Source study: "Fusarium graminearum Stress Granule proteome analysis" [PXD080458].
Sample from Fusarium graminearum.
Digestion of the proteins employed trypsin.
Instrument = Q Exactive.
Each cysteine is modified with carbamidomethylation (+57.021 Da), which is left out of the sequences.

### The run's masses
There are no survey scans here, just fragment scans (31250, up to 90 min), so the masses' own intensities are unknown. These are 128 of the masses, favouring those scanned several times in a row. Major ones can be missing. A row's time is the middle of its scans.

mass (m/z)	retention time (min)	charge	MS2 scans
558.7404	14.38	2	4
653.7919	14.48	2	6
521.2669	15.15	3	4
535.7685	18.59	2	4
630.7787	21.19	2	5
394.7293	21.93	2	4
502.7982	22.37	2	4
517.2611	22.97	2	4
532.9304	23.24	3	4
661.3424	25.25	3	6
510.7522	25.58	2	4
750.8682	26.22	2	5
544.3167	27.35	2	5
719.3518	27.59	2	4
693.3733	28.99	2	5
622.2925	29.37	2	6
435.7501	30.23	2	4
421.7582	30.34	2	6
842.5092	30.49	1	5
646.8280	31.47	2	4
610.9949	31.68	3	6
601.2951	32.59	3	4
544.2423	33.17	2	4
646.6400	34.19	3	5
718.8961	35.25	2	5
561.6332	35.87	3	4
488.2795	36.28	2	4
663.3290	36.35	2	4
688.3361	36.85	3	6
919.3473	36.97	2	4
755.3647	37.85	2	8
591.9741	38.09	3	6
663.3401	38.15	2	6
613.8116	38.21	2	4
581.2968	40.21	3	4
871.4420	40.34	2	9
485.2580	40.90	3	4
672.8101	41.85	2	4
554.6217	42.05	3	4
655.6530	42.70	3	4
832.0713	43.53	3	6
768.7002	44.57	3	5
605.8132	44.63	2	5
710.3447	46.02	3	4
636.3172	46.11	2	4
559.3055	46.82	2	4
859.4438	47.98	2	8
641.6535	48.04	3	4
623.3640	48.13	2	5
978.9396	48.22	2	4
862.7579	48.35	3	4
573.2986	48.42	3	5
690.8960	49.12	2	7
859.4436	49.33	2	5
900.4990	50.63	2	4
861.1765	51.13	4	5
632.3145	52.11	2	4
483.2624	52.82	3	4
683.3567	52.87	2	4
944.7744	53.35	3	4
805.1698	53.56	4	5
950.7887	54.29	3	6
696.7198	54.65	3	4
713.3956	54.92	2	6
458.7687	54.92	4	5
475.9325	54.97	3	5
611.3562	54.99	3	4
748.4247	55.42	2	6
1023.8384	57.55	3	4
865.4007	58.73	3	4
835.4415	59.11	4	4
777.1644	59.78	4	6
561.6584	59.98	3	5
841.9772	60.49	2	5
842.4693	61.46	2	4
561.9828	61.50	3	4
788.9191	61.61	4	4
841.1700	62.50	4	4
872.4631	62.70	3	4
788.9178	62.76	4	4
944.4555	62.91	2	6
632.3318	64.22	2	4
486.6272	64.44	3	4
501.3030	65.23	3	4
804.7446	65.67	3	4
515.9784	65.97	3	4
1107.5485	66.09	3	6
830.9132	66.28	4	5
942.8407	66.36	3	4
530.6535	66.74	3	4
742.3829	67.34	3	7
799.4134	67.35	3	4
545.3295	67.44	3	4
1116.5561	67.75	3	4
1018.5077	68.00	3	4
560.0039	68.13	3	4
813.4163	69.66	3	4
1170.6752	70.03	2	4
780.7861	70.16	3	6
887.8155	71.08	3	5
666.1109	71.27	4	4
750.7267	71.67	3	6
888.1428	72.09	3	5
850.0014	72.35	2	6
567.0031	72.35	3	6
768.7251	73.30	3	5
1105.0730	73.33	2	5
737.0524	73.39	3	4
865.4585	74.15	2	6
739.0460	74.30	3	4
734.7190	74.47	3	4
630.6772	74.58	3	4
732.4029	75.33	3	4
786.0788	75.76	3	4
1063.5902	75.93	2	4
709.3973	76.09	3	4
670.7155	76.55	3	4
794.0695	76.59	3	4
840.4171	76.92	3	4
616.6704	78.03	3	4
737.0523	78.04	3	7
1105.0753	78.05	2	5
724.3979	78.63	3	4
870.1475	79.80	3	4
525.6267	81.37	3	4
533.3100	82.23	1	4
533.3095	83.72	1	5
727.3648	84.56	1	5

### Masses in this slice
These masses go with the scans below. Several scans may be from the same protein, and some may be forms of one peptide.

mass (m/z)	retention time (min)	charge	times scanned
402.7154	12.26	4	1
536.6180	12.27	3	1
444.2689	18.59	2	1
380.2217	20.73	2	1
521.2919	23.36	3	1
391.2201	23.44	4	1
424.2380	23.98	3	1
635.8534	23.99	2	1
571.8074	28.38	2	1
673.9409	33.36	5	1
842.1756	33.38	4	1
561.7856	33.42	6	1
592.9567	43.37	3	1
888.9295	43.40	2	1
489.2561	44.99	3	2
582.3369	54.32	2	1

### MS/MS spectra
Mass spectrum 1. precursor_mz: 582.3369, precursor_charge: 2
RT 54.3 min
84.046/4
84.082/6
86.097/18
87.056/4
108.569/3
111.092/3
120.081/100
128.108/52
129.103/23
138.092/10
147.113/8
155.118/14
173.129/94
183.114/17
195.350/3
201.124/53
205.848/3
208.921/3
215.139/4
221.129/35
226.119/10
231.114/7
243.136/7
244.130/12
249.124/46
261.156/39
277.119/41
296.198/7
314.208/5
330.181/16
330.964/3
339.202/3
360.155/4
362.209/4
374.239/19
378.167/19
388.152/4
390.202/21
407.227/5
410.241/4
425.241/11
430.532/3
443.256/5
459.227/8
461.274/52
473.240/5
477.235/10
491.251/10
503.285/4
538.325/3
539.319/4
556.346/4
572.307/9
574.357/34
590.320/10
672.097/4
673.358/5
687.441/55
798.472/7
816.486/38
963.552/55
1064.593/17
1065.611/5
Assignments:
y1 +K: 147.113
y2 +N: 261.156
y3 +L: 374.239
y4 +S: 461.274
y5 +L: 574.357
y6 +L: 687.441
y7 +E: 816.486
y8 +F: 963.552
y9 +T: 1064.593
b2 +VT: 201.124
b4 +FE: 477.235
b5 +L: 590.320
y1-18: 129.103
y2-17: 244.130
y5-18: 556.346
y7-18: 798.472
b2-18: 183.114
b3-18: 330.181
b4-18: 459.227
b5-18: 572.307
a2: 173.129
internal EL-28: 215.139
internal TF-28: 221.129
internal TF-18: 231.114
internal EL: 243.136
internal TF: 249.124
internal FE: 277.119
internal LLS-18: 296.198
internal LLS: 314.208
internal TFE-18: 360.155
internal TFE: 378.167
internal FEL: 390.202
internal TFEL: 491.251
internal FELL: 503.285
Imm-E-18: 84.046
Imm-K-17: 84.082
Imm-L/I: 86.097
Imm-N: 87.056
Imm-F: 120.081
Rank 1: VTFELLSLNK [0.99]

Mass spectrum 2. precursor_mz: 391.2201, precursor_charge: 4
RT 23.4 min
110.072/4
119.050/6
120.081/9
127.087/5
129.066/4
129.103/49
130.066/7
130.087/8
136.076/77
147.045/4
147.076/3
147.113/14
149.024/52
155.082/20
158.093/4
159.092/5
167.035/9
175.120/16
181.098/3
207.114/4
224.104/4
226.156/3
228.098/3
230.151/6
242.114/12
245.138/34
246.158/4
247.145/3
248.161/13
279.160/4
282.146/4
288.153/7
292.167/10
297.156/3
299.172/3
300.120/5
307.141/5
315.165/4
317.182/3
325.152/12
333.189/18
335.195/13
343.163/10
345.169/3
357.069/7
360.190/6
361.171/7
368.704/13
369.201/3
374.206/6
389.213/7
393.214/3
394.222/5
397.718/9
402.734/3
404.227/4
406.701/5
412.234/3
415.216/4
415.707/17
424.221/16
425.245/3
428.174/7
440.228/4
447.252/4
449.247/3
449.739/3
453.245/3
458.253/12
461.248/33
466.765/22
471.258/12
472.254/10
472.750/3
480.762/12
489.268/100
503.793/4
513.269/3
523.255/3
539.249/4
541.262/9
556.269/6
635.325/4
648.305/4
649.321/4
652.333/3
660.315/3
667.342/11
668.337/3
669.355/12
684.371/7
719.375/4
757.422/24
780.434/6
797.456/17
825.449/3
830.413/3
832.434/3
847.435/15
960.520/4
Assignments:
y1 +K: 147.113
y2 +T: 248.161
y3 +S: 335.195
y5 +PG: 489.268
y5^2+: 245.138
b2 +YK: 292.167
b6: 719.375
b6^2+: 360.190
b7 +Q: 847.435
b7^2+: 424.221
b8 +L: 960.520
b8^2+: 480.762
y1-18: 129.103
y1-17: 130.087
y2-18: 230.151
y3-18: 317.182
y4-18: 374.206
y5-18: 471.258
b7-17: 830.413
b7-18^2+: 415.216
b7-17^2+: 415.707
b8-17^2+: 472.254
internal PGS-18: 224.104
internal PGS: 242.114
internal PSD: 300.120
internal PGST: 343.163
internal PSDQL: 541.262
Imm-Y: 136.076
Rank 1: YKKPSDQLIPGSTK [0.99]

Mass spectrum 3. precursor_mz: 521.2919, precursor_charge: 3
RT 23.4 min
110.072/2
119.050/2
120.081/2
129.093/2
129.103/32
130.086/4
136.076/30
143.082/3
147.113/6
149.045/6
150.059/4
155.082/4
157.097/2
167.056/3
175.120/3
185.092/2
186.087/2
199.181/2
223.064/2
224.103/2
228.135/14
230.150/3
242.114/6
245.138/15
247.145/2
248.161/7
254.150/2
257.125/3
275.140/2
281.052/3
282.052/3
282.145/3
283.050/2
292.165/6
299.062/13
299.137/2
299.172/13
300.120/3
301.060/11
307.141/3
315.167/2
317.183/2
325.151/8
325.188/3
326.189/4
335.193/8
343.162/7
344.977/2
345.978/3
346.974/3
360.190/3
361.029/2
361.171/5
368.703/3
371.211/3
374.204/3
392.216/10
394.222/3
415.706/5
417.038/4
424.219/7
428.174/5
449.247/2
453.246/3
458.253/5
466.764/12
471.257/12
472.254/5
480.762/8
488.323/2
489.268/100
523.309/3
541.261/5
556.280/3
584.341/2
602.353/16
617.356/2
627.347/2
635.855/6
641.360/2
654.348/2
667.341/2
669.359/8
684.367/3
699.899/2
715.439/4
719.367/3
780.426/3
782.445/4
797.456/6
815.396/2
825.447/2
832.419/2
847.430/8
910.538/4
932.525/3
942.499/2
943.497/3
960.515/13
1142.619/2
The same neutral mass as scan 2, at another charge and at about the same time. Recurring here: that scan's b7^2+, b8, b8^2+, y1, y2, y3, y5 and y5^2+.
Assignments:
y1 +K: 147.113
y2 +T: 248.161
y3 +S: 335.193
y4 +G: 392.216
y5 +P: 489.268
y5^2+: 245.138
y6 +I: 602.353
y7 +L: 715.439
y11: 1142.619
y12^2+ +K: 635.855
y13^2+ +K: 699.899
b2 +YK: 292.165
b6: 719.367
b6^2+: 360.190
b7 +Q: 847.430
b7^2+: 424.219
b8 +L: 960.515
b8^2+: 480.762
y1-18: 129.103
y1-17: 130.086
y2-18: 230.150
y3-18: 317.183
y4-18: 374.204
y5-18: 471.257
y6-18: 584.341
y12-17^2+: 627.347
b2-17: 275.140
b7-17^2+: 415.706
b8-18: 942.499
b8-17: 943.497
b8-17^2+: 472.254
a8: 932.525
internal PG: 155.082
internal PS-28: 157.097
internal PS: 185.092
internal PGS-18: 224.103
internal PGS: 242.114
internal PSD: 300.120
internal PGST: 343.162
internal PSDQL: 541.261
internal PSDQLI: 654.348
Imm-Y: 136.076
Rank 1: YKKPSDQLIPGSTK [0.99]

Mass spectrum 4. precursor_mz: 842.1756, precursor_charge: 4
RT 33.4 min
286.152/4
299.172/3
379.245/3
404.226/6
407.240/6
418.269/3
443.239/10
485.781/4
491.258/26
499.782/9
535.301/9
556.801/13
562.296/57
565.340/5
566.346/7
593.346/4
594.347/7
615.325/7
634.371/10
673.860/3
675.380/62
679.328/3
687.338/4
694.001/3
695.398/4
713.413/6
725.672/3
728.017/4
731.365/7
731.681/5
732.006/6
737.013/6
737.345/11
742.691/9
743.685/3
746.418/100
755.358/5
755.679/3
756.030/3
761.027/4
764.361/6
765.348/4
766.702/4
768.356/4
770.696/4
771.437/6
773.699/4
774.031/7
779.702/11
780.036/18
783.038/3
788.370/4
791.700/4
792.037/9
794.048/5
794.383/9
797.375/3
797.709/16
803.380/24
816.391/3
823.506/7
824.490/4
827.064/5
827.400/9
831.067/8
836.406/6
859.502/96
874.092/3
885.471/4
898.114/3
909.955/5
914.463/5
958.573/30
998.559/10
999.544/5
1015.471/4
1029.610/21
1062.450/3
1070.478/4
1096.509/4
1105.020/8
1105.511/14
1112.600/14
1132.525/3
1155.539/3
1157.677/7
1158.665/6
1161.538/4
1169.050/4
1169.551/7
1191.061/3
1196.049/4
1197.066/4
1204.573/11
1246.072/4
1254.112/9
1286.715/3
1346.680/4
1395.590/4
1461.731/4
Assignments:
y3 +TQR: 404.226
y4 +S: 491.258
y5 +A: 562.296
y6 +I: 675.380
y7 +A: 746.418
y8 +I: 859.502
y9 +V: 958.573
y10 +A: 1029.610
y11 +Q: 1157.677
y12 +E: 1286.715
b4: 407.240
b5 +Q: 535.301
b6 +V: 634.371
b7 +H: 771.437
b8 +N: 885.471
b8^2+: 443.239
b9 +I: 998.559
b9^2+: 499.782
b10 +N: 1112.600
b10^2+: 556.801
b12^2+ +PH: 673.860
b13 +D: 1461.731
b16^2+ +KDN: 909.955
b18^3+ +CT: 694.001
b19^2+ +E: 1105.020
b19^3+: 737.013
b20^2+ +Q: 1169.050
b20^3+: 779.702
b21^2+ +A: 1204.573
b21^3+: 803.380
b22^2+ +V: 1254.112
b22^3+: 836.406
b23^3+ +I: 874.092
y2-17: 286.152
b19-17^2+: 1096.509
b21-17^2+: 1196.049
a4: 379.245
internal QAV: 299.172
b19^3+ iso1: 737.345
b20^3+ iso1: 780.036
b20^2+ iso1: 1169.551
Rank 1: VVAHQVHNINPHDKDNCTEQAVIAIASTQR [0.99]

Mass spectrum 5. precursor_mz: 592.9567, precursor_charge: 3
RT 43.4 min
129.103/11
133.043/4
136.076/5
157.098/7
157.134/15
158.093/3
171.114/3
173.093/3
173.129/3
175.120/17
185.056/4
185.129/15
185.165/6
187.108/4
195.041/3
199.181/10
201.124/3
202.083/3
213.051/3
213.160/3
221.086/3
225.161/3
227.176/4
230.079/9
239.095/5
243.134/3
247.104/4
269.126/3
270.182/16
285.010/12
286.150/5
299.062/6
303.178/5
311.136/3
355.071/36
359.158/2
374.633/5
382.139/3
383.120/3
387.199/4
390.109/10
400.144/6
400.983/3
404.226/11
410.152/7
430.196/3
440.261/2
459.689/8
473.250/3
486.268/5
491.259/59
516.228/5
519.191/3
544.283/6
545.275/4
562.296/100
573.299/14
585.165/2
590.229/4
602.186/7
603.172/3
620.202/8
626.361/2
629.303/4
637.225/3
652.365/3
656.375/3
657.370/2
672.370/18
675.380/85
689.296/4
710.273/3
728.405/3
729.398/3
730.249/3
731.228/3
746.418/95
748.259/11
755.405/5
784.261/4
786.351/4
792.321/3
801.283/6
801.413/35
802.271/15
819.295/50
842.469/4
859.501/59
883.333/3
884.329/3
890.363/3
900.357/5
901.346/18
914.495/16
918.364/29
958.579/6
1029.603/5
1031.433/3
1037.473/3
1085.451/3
Compared with scan 4, the neutral mass is about 1588.83 Da lighter. The peaks in common include that scan's y3, y4, y5, y6, y7, y8, y9 and y10.
Assignments:
y1 +R: 175.120
y2 +Q: 303.178
y3 +T: 404.226
y4 +S: 491.259
y5 +A: 562.296
y6 +I: 675.380
y7 +A: 746.418
y8 +I: 859.501
y9 +V: 958.579
y10 +A: 1029.603
b2 +DN: 230.079
b3 +C: 390.109
b5 +TE: 620.202
b6 +Q: 748.259
b7 +A: 819.295
b8 +V: 918.364
y1-17: 158.093
y2-17: 286.150
y3-17: 387.199
y4-18: 473.250
y5-18: 544.283
y5-17: 545.275
y6-18: 657.370
y7-18: 728.405
y7-17: 729.398
y8-17: 842.469
b2-17: 213.051
b5-18: 602.186
b5-17: 603.172
b6-18: 730.249
b6-17: 731.228
b7-18: 801.283
b7-17: 802.271
b8-18: 900.357
b8-17: 901.346
b10-17: 1085.451
a2: 202.083
a8: 890.363
internal IA-28: 157.134
internal AV: 171.114
internal IA: 185.129
internal VI-28: 185.165
internal VI: 213.160
internal TEQ: 359.158
internal TEQA: 430.196
internal CTEQ: 519.191
Imm-C(cam): 133.043
Rank 1: DNCTEQAVIAIASTQR [0.99]

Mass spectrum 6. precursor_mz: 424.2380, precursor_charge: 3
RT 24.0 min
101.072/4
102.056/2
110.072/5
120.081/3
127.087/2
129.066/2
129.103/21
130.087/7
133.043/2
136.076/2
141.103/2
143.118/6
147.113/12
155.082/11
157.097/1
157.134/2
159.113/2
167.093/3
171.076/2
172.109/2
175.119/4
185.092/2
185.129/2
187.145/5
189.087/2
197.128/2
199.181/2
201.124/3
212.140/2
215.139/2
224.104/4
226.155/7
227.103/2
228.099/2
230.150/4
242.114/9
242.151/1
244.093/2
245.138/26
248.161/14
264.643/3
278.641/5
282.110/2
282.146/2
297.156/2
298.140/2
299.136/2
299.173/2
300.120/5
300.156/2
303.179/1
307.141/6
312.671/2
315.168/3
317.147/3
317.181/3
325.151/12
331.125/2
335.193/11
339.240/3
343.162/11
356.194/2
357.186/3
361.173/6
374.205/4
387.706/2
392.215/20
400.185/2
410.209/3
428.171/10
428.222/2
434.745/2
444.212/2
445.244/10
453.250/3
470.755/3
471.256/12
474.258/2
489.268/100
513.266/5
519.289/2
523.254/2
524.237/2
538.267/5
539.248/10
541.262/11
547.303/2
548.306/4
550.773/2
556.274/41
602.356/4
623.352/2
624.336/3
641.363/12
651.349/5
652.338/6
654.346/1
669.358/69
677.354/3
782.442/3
Against scan 2, this peptide measures about 291.16 Da lighter. The peaks in common include that scan's y1, y2, y3, y5 and y5^2+. Moved by the same mass, divided by the ion's charge: that scan's b7 to 556.274 (b5 here), b7^2+ to 278.641 (b5^2+ here), b8 to 669.358 (b6 here).
Assignments:
y1 +K: 147.113
y2 +T: 248.161
y3 +S: 335.193
y4 +G: 392.215
y5 +P: 489.268
y5^2+: 245.138
y6 +I: 602.356
b2 +KP: 226.155
b3^2+ +S: 157.097
b5 +DQ: 556.274
b5^2+: 278.641
b6 +L: 669.358
b7 +I: 782.442
y1-18: 129.103
y1-17: 130.087
y2-18: 230.150
y3-18: 317.181
y4-18: 374.205
y5-18: 471.256
y9-18^2+: 470.755
b4-18: 410.209
b5-18: 538.267
b5-17: 539.248
b6-18: 651.349
b6-17: 652.338
a6: 641.363
internal PG-28: 127.087
internal PG: 155.082
internal ST-18: 171.076
internal PS: 185.092
internal ST: 189.087
internal PGS-18: 224.104
internal PGS: 242.114
internal QL: 242.151
internal DQ: 244.093
internal PSD-18: 282.110
internal PSD: 300.120
internal SDQ: 331.125
internal PGST: 343.162
internal SDQL: 444.212
internal PSDQL: 541.262
internal PSDQLI: 654.346
Imm-Q: 101.072
Rank 1: KPSDQLIPGSTK [0.99]

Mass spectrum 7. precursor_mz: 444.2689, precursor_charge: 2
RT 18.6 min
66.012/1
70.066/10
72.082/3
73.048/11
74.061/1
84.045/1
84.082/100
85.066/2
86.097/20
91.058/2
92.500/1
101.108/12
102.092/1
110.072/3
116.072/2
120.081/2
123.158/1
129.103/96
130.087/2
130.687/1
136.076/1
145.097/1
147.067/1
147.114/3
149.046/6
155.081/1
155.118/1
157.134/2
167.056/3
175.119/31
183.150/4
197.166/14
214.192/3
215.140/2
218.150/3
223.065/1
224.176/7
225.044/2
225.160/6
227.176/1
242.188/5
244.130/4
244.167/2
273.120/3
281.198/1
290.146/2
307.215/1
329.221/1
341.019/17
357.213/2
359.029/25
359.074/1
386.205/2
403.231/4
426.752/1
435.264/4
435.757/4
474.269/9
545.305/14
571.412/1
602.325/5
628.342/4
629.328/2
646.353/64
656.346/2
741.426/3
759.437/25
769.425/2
Assignments:
y1 +R: 175.119
y2 +D: 290.146
y3 +I: 403.231
y4 +A: 474.269
y5 +A: 545.305
y6 +T: 646.353
y7 +L: 759.437
b2 +KL: 242.188
b7^2+: 357.213
y2-17: 273.120
y3-17: 386.205
y6-18: 628.342
y6-17: 629.328
y7-18: 741.426
b2-18: 224.176
b2-17: 225.160
a1: 101.108
a2: 214.192
parent-18^2+: 435.264
parent-17^2+: 435.757
internal TAA: 244.130
Imm-T: 74.061
Imm-K-17: 84.082
Imm-L/I: 86.097
Rank 1: KLTAAIDR [0.99]

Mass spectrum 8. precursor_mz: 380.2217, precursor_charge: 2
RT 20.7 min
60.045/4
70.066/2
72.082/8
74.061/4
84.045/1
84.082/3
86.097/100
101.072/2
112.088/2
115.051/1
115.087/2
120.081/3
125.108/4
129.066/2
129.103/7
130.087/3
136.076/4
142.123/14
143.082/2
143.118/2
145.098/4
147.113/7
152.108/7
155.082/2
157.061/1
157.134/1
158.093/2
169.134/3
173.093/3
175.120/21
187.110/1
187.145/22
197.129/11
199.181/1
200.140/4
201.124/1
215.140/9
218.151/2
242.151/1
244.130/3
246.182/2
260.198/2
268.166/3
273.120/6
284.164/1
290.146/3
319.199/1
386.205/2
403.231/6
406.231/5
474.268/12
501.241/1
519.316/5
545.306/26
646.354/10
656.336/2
Compared with scan 7, the neutral mass is about 128.09 Da lighter. Shared peaks include scan 7's y1, y2, y3, y4, y5 and y6.
Assignments:
y1 +R: 175.120
y2 +D: 290.146
y3 +I: 403.231
y4 +A: 474.268
y5 +A: 545.306
y6 +T: 646.354
b2 +LT: 215.140
y1-17: 158.093
y2-17: 273.120
y3-17: 386.205
b2-18: 197.129
b3-18: 268.166
a2: 187.145
internal AA-28: 115.087
internal AA: 143.082
internal TA-28: 145.098
internal TA-18: 155.082
internal TA: 173.093
internal TAA: 244.130
Imm-T: 74.061
Imm-L/I: 86.097
Imm-R-17: 112.088
Rank 1: LTAAIDR [0.99]
Looks chimeric with: AGIISTAK (2+), giving b2 129.066, y1 147.113, y2 218.151, b3 242.151, y3 319.199, y4 406.231, y5 519.316

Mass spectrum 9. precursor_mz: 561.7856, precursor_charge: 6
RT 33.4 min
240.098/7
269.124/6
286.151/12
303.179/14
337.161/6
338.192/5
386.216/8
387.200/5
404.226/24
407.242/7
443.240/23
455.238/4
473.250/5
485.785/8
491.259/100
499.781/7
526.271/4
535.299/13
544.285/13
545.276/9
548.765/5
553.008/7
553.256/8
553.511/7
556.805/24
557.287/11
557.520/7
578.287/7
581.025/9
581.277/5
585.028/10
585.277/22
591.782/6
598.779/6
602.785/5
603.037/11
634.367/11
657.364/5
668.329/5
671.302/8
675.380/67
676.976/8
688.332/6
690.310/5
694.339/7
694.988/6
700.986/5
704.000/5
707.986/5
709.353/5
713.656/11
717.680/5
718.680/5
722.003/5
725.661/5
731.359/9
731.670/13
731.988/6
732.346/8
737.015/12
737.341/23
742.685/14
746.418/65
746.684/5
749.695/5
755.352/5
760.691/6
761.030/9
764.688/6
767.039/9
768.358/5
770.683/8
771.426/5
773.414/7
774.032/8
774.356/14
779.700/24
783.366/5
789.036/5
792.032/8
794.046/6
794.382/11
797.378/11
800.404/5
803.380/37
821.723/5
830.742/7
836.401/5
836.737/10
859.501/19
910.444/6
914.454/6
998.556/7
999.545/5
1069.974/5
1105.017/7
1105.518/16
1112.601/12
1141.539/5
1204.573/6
The same neutral mass as scan 4, at another charge and at about the same time. Shared peaks include scan 4's b21^2+, b21^3+, b22^3+, y3, y4, y6, y7 and y8.
Assignments:
y2 +QR: 303.179
y3 +T: 404.226
y4 +S: 491.259
y6 +IA: 675.380
y6^2+: 338.192
y7 +A: 746.418
y8 +I: 859.501
y29^6+: 545.276
b4: 407.242
b5 +Q: 535.299
b6 +V: 634.367
b7 +H: 771.426
b7^2+: 386.216
b8^2+ +N: 443.240
b9 +I: 998.556
b9^2+: 499.781
b10 +N: 1112.601
b10^2+: 556.805
b19^2+: 1105.017
b19^3+: 737.015
b20^3+ +Q: 779.700
b21^2+ +A: 1204.573
b21^3+: 803.380
b22^3+ +V: 836.401
y2-17: 286.151
y3-17: 387.200
y4-18: 473.250
y5-18: 544.285
y6-18: 657.364
internal AHQ: 337.161
b22^3+ iso1: 836.737
b19^2+ iso1: 1105.518
Rank 1: VVAHQVHNINPHDKDNCTEQAVIAIASTQR [0.99]

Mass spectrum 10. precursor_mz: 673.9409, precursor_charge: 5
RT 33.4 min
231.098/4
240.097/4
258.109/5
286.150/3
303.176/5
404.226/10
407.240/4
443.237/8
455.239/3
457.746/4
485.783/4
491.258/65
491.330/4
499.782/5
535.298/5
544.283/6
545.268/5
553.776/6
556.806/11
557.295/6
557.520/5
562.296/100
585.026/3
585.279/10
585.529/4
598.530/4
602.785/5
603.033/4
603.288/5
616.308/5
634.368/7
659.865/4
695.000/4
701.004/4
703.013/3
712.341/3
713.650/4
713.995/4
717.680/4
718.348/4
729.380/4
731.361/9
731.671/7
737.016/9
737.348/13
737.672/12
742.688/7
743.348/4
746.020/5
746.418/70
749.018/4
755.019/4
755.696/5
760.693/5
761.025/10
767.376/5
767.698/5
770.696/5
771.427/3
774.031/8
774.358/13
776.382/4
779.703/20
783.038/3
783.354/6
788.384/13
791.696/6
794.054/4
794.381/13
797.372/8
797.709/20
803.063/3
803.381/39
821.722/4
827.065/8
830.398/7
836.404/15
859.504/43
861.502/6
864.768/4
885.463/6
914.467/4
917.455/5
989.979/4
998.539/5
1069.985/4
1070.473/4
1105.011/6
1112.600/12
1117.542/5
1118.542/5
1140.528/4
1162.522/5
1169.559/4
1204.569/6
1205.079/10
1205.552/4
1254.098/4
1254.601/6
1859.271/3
The same neutral mass as scan 9, at another charge and at about the same time. The peaks in common include scan 9's b21^2+, b21^3+, b22^3+, y2, y3, y4, y7 and y8.
Assignments:
y2 +QR: 303.176
y3 +T: 404.226
y4 +S: 491.258
y5 +A: 562.296
y7 +AI: 746.418
y8 +I: 859.504
b4: 407.240
b5 +Q: 535.298
b6 +V: 634.368
b7 +H: 771.427
b8 +N: 885.463
b8^2+: 443.237
b9 +I: 998.539
b9^2+: 499.782
b10 +N: 1112.600
b10^2+: 556.806
b13^2+ +PHD: 731.361
b17^2+: 989.979
b19^2+ +TE: 1105.011
b19^3+: 737.016
b20^3+ +Q: 779.703
b21^2+ +A: 1204.569
b21^3+: 803.381
b22^2+ +V: 1254.098
b22^3+: 836.404
y2-17: 286.150
y5-18: 544.283
y5-17: 545.268
y7-17: 729.380
y20-18^2+: 1118.542
internal TE: 231.098
internal EQ-18: 240.097
internal EQ: 258.109
b19^3+ iso1: 737.348
b21^2+ iso1: 1205.079
b22^2+ iso1: 1254.601
Rank 1: VVAHQVHNINPHDKDNCTEQAVIAIASTQR [0.99]

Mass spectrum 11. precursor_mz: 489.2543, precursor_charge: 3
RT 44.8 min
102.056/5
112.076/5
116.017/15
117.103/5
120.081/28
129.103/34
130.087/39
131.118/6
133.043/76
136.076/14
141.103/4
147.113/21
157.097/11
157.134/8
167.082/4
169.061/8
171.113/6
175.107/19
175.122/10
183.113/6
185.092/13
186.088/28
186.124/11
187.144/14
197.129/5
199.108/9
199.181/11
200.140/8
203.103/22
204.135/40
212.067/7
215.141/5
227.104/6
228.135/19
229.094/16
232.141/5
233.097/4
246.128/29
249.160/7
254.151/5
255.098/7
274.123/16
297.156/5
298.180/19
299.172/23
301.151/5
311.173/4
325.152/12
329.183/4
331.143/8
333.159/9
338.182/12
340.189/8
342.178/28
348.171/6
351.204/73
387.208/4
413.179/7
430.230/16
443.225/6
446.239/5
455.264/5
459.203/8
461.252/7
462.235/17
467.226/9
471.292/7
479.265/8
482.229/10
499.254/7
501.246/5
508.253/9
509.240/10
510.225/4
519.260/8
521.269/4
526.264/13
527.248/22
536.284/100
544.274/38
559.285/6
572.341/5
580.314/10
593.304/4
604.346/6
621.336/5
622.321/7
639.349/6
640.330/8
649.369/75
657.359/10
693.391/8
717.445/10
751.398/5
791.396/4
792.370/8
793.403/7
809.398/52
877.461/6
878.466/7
Assignments:
y1 +K: 147.113
y2 +G: 204.135
y3 +F: 351.204
y4 +Q: 479.265
y5 +G: 536.284
y6 +L: 649.369
y7 +C: 809.398
b2 +TT: 203.103
b4 +IN: 430.230
b5 +N: 544.274
b6 +L: 657.359
y1-18: 129.103
y1-17: 130.087
y2-18: 186.124
y4-18: 461.252
y4-17: 462.235
y5-17: 519.260
y7-17: 792.370
b2-18: 185.092
b3-18: 298.180
b5-18: 526.264
b5-17: 527.248
b6-18: 639.349
b6-17: 640.330
a2: 175.107
internal LG: 171.113
internal GQ: 186.088
internal TI-28: 187.144
internal TI-18: 197.129
internal IN-28: 200.140
internal TI: 215.141
internal IN: 228.135
internal NN: 229.094
internal LC-28: 246.128
internal LC: 274.123
internal LGQ: 299.172
internal TIN-18: 311.173
internal TIN: 329.183
internal CLG: 331.143
internal GQF: 333.159
internal INN: 342.178
internal LCL: 387.208
internal TINN: 443.225
internal LGQF: 446.239
internal INNL: 455.264
internal CLGQ: 459.203
Imm-F: 120.081
Imm-C(cam): 133.043
Rank 1: TTINNLCLGQFGK [0.99]

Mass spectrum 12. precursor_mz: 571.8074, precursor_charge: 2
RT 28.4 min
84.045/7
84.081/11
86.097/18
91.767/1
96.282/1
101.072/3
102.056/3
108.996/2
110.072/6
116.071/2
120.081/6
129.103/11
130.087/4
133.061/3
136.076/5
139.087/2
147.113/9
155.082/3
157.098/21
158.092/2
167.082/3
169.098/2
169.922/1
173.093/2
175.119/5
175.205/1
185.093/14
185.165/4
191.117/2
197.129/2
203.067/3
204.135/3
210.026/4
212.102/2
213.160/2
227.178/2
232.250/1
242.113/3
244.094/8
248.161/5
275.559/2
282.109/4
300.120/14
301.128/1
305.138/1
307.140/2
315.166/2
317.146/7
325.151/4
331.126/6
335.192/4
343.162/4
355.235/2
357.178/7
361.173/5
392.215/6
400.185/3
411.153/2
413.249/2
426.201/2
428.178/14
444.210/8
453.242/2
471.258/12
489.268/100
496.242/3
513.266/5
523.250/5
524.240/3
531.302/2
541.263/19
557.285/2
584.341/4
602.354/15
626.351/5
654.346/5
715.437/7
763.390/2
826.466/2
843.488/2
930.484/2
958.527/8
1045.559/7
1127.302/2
Relative to scan 6, this peptide measures about 128.09 Da lighter. Recurring here: that scan's y1, y2, y3, y4, y5 and y6. Shifted by that mass: scan 6's b5 to 428.178 (b4 here), b6 to 541.263 (b5 here), b7 to 654.346 (b6 here).
Assignments:
y1 +K: 147.113
y2 +T: 248.161
y3 +S: 335.192
y4 +G: 392.215
y5 +P: 489.268
y6 +I: 602.354
y7 +L: 715.437
y8 +Q: 843.488
y9 +D: 958.527
y10 +S: 1045.559
b2 +PS: 185.093
b3 +D: 300.120
b4 +Q: 428.178
b5 +L: 541.263
b6 +I: 654.346
y1-18: 129.103
y1-17: 130.087
y5-18: 471.258
y6-18: 584.341
y8-17: 826.466
y8-18^2+: 413.249
b2-18: 167.082
b3-18: 282.109
b4-17: 411.153
b5-18: 523.250
b5-17: 524.240
a2: 157.098
a4: 400.185
a5: 513.266
a6: 626.351
internal PG: 155.082
internal SD: 203.067
internal LI: 227.178
internal PGS: 242.113
internal DQ: 244.094
internal SDQ: 331.126
internal PGST: 343.162
internal QLI: 355.235
internal DQL: 357.178
internal SDQL: 444.210
Imm-Q-17: 84.045
Imm-K-17: 84.081
Imm-L/I: 86.097
Imm-Q: 101.072
Rank 1: PSDQLIPGSTK [0.99]

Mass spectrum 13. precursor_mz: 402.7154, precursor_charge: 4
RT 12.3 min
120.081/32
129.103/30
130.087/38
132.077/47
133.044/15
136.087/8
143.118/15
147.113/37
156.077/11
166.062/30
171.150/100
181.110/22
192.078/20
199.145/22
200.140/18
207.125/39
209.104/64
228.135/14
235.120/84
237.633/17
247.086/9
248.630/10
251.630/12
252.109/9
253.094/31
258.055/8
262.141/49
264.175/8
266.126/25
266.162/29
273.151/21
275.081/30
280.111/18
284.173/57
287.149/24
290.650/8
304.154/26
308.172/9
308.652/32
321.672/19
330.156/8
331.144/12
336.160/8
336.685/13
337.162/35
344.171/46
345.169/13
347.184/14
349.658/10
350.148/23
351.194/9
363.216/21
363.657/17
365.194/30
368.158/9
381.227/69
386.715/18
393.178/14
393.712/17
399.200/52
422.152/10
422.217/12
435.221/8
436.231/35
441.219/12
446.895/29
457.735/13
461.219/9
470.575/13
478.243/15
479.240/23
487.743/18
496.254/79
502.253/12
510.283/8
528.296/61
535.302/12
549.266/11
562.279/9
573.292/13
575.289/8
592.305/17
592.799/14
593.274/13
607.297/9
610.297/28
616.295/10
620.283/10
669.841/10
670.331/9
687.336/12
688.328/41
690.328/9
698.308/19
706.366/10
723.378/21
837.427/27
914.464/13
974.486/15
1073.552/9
Assignments:
y1 +K: 147.113
y2 +D: 262.141
y3 +H: 399.200
y4 +P: 496.254
y4^2+: 248.630
y5 +N: 610.297
y6 +I: 723.378
y7 +N: 837.427
y8 +H: 974.486
y8^2+: 487.743
y9 +V: 1073.552
y11^2+ +HQ: 669.841
y11^3+: 446.895
y12^3+ +A: 470.575
b2 +VV: 199.145
b5 +AHQ: 535.302
y1-18: 129.103
y1-17: 130.087
y4-18: 478.243
y5-17: 593.274
y10-18^2+: 592.305
y10-17^2+: 592.799
a2: 171.150
internal VAH: 308.172
internal AHQ: 337.162
internal PHD: 350.148
internal HQV: 365.194
internal VAHQ: 436.231
internal QVHN: 479.240
internal HQVH: 502.253
Rank 1: VVAHQVHNINPHDK [0.99]

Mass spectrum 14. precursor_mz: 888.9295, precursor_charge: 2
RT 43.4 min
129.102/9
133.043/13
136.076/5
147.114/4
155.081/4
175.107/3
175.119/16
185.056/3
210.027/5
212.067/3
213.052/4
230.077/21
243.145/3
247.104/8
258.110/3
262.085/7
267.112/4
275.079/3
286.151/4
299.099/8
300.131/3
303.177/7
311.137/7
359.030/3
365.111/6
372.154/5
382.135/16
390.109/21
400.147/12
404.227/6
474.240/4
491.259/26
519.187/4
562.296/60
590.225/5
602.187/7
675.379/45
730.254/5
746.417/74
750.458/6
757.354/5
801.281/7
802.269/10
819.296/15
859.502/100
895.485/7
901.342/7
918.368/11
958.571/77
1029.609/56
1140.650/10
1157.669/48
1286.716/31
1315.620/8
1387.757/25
Same neutral mass as scan 5, in a different charge state and at about the same time. Shared peaks include scan 5's y3, y4, y5, y6, y7, y8, y9 and y10.
Assignments:
y1 +R: 175.119
y2 +Q: 303.177
y3 +T: 404.227
y4 +S: 491.259
y5 +A: 562.296
y6 +I: 675.379
y7 +A: 746.417
y8 +I: 859.502
y9 +V: 958.571
y10 +A: 1029.609
y11 +Q: 1157.669
y12 +E: 1286.716
y13 +T: 1387.757
b2 +DN: 230.077
b3 +C: 390.109
b7: 819.296
b8 +V: 918.368
y2-17: 286.151
y11-17: 1140.650
b2-18: 212.067
b2-17: 213.052
b5-18: 602.187
b6-18: 730.254
b7-18: 801.281
b7-17: 802.269
b8-17: 901.342
internal EQ: 258.110
internal CT: 262.085
internal NC: 275.079
internal CTEQ: 519.187
Imm-C(cam): 133.043
Rank 1: DNCTEQAVIAIASTQR [0.99]

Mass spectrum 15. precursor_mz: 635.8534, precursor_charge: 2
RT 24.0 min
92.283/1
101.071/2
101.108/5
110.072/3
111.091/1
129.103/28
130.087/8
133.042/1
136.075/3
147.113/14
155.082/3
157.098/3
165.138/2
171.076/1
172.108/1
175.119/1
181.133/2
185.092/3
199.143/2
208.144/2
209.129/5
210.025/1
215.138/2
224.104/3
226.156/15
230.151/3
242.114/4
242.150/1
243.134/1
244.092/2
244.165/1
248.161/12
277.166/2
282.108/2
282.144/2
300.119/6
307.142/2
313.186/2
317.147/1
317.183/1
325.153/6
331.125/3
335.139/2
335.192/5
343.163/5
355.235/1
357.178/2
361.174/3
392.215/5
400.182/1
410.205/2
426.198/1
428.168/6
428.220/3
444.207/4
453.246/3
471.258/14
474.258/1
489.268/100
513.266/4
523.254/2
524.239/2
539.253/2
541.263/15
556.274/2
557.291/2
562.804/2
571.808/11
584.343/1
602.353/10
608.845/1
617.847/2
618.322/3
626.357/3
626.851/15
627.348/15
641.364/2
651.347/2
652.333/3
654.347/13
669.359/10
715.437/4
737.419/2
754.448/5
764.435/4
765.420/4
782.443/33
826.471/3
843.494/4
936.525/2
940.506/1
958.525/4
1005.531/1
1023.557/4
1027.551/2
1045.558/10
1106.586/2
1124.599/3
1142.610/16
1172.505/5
Same neutral mass as scan 6, in a different charge state and at about the same time. The peaks in common include scan 6's b6, b7, y1, y2, y3, y4, y5 and y6.
Assignments:
y1 +K: 147.113
y2 +T: 248.161
y3 +S: 335.192
y4 +G: 392.215
y5 +P: 489.268
y6 +I: 602.353
y7 +L: 715.437
y8 +Q: 843.494
y9 +D: 958.525
y10 +S: 1045.558
y11 +P: 1142.610
y11^2+: 571.808
b2 +KP: 226.156
b3 +S: 313.186
b4 +D: 428.220
b5 +Q: 556.274
b6 +L: 669.359
b7 +I: 782.443
b9 +PG: 936.525
b10 +S: 1023.557
b11 +T: 1124.599
b11^2+: 562.804
y1-18: 129.103
y1-17: 130.087
y2-18: 230.151
y3-18: 317.183
y5-18: 471.258
y6-18: 584.343
y8-17: 826.471
y9-18: 940.506
y10-18: 1027.551
b2-18: 208.144
b2-17: 209.129
b4-18: 410.205
b5-17: 539.253
b6-18: 651.347
b6-17: 652.333
b7-18: 764.435
b7-17: 765.420
b10-18: 1005.531
b11-18: 1106.586
a1: 101.108
a6: 641.364
a7: 754.448
parent-18^2+: 626.851
parent-17^2+: 627.348
internal PG: 155.082
internal PS-28: 157.098
internal PS: 185.092
internal PGS-18: 224.104
internal PGS: 242.114
internal QL: 242.150
internal DQ: 244.092
internal PSD-18: 282.108
internal PSD: 300.119
internal SDQ: 331.125
internal PGST: 343.163
internal QLI: 355.235
internal DQL: 357.178
internal SDQL: 444.207
internal PSDQL: 541.263
internal PSDQLI: 654.347
Imm-Q: 101.071
Rank 1: KPSDQLIPGSTK [0.99]

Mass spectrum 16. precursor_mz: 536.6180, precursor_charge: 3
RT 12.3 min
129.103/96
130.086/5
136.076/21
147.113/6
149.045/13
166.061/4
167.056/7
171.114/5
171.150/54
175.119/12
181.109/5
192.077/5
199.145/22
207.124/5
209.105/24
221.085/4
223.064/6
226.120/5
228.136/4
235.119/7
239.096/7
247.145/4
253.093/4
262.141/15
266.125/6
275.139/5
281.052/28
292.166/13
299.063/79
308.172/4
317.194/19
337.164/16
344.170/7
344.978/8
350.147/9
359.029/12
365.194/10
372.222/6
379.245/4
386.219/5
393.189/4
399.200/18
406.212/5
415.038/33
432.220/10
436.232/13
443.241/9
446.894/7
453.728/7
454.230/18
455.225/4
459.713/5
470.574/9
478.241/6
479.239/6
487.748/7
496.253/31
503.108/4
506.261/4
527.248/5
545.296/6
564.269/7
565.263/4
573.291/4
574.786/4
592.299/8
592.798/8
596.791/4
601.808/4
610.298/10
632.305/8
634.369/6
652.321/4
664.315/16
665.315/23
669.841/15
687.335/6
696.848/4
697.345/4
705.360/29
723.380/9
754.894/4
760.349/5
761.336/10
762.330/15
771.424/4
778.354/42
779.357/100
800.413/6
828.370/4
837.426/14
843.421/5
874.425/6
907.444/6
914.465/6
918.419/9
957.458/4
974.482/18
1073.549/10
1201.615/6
Same neutral mass as scan 13, at another charge and at about the same time. Recurring here: scan 13's y6, y7, y8, y8^2+, y9, y11^2+, y11^3+ and y12^3+.
Assignments:
y1 +K: 147.113
y2 +D: 262.141
y3 +H: 399.200
y4 +P: 496.253
y5 +N: 610.298
y6 +I: 723.380
y7 +N: 837.426
y8 +H: 974.482
y8^2+: 487.748
y9 +V: 1073.549
y10 +Q: 1201.615
y11^2+ +H: 669.841
y11^3+: 446.894
y12^2+ +A: 705.360
y12^3+: 470.574
y13^2+ +V: 754.894
b2 +VV: 199.145
b6: 634.369
b7 +H: 771.424
b7^2+: 386.219
b8^2+ +N: 443.241
y1-18: 129.103
y1-17: 130.086
y4-18: 478.241
y8-17: 957.458
y10-18^2+: 592.299
y10-17^2+: 592.798
y12-17^2+: 696.848
a2: 171.150
internal VAH: 308.172
internal AHQ: 337.164
internal PHD: 350.147
internal HQV: 365.194
internal VAHQ: 436.232
internal QVHN: 479.239
y12-17^2+ iso1: 697.345
Rank 1: VVAHQVHNINPHDK [0.99]
Looks chimeric with: YKNTMDAAR (2+), giving y1 175.119, b2 292.166, y3 317.194, b3 406.212, y4 432.220, y6 664.315, y7 778.354

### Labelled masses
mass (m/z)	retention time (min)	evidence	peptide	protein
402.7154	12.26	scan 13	VVAHQVHNINPHDK	Tim44-like domain-containing protein (A0A2H3H7L6)
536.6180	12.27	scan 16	VVAHQVHNINPHDK	Tim44-like domain-containing protein (A0A2H3H7L6)
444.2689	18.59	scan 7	KLTAAIDR	Tim44-like domain-containing protein (A0A2H3H7L6)
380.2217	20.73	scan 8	LTAAIDR	Tim44-like domain-containing protein (A0A2H3H7L6)
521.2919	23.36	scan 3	YKKPSDQLIPGSTK	Tim44-like domain-containing protein (A0A2H3H7L6)
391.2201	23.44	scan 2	YKKPSDQLIPGSTK	Tim44-like domain-containing protein (A0A2H3H7L6)
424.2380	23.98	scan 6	KPSDQLIPGSTK	Tim44-like domain-containing protein (A0A2H3H7L6)
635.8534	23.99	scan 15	KPSDQLIPGSTK	Tim44-like domain-containing protein (A0A2H3H7L6)
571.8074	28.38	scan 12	PSDQLIPGSTK	Tim44-like domain-containing protein (A0A2H3H7L6)
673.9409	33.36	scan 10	VVAHQVHNINPHDKDNCTEQAVIAIASTQR	Tim44-like domain-containing protein (A0A2H3H7L6)
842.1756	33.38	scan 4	VVAHQVHNINPHDKDNCTEQAVIAIASTQR	Tim44-like domain-containing protein (A0A2H3H7L6)
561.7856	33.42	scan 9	VVAHQVHNINPHDKDNCTEQAVIAIASTQR	Tim44-like domain-containing protein (A0A2H3H7L6)
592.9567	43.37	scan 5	DNCTEQAVIAIASTQR	Tim44-like domain-containing protein (A0A2H3H7L6)
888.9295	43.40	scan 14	DNCTEQAVIAIASTQR	Tim44-like domain-containing protein (A0A2H3H7L6)
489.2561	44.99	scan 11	TTINNLCLGQFGK	Tim44-like domain-containing protein (A0A2H3H7L6)
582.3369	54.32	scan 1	VTFELLSLNK	Tim44-like domain-containing protein (A0A2H3H7L6)

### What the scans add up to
- Scans 1, 2, 3, 4, 5, 6, 7, 8, 9, 10, 11, 12, 13, 14, 15 and 16: 10 peptides of Tim44-like domain-containing protein (FUG_LOCUS251709, A0A2H3H7L6, Gibberella zeae). These scans cover residues 158-178, 185-194, 201-230 and 234-247 of its 307 residues.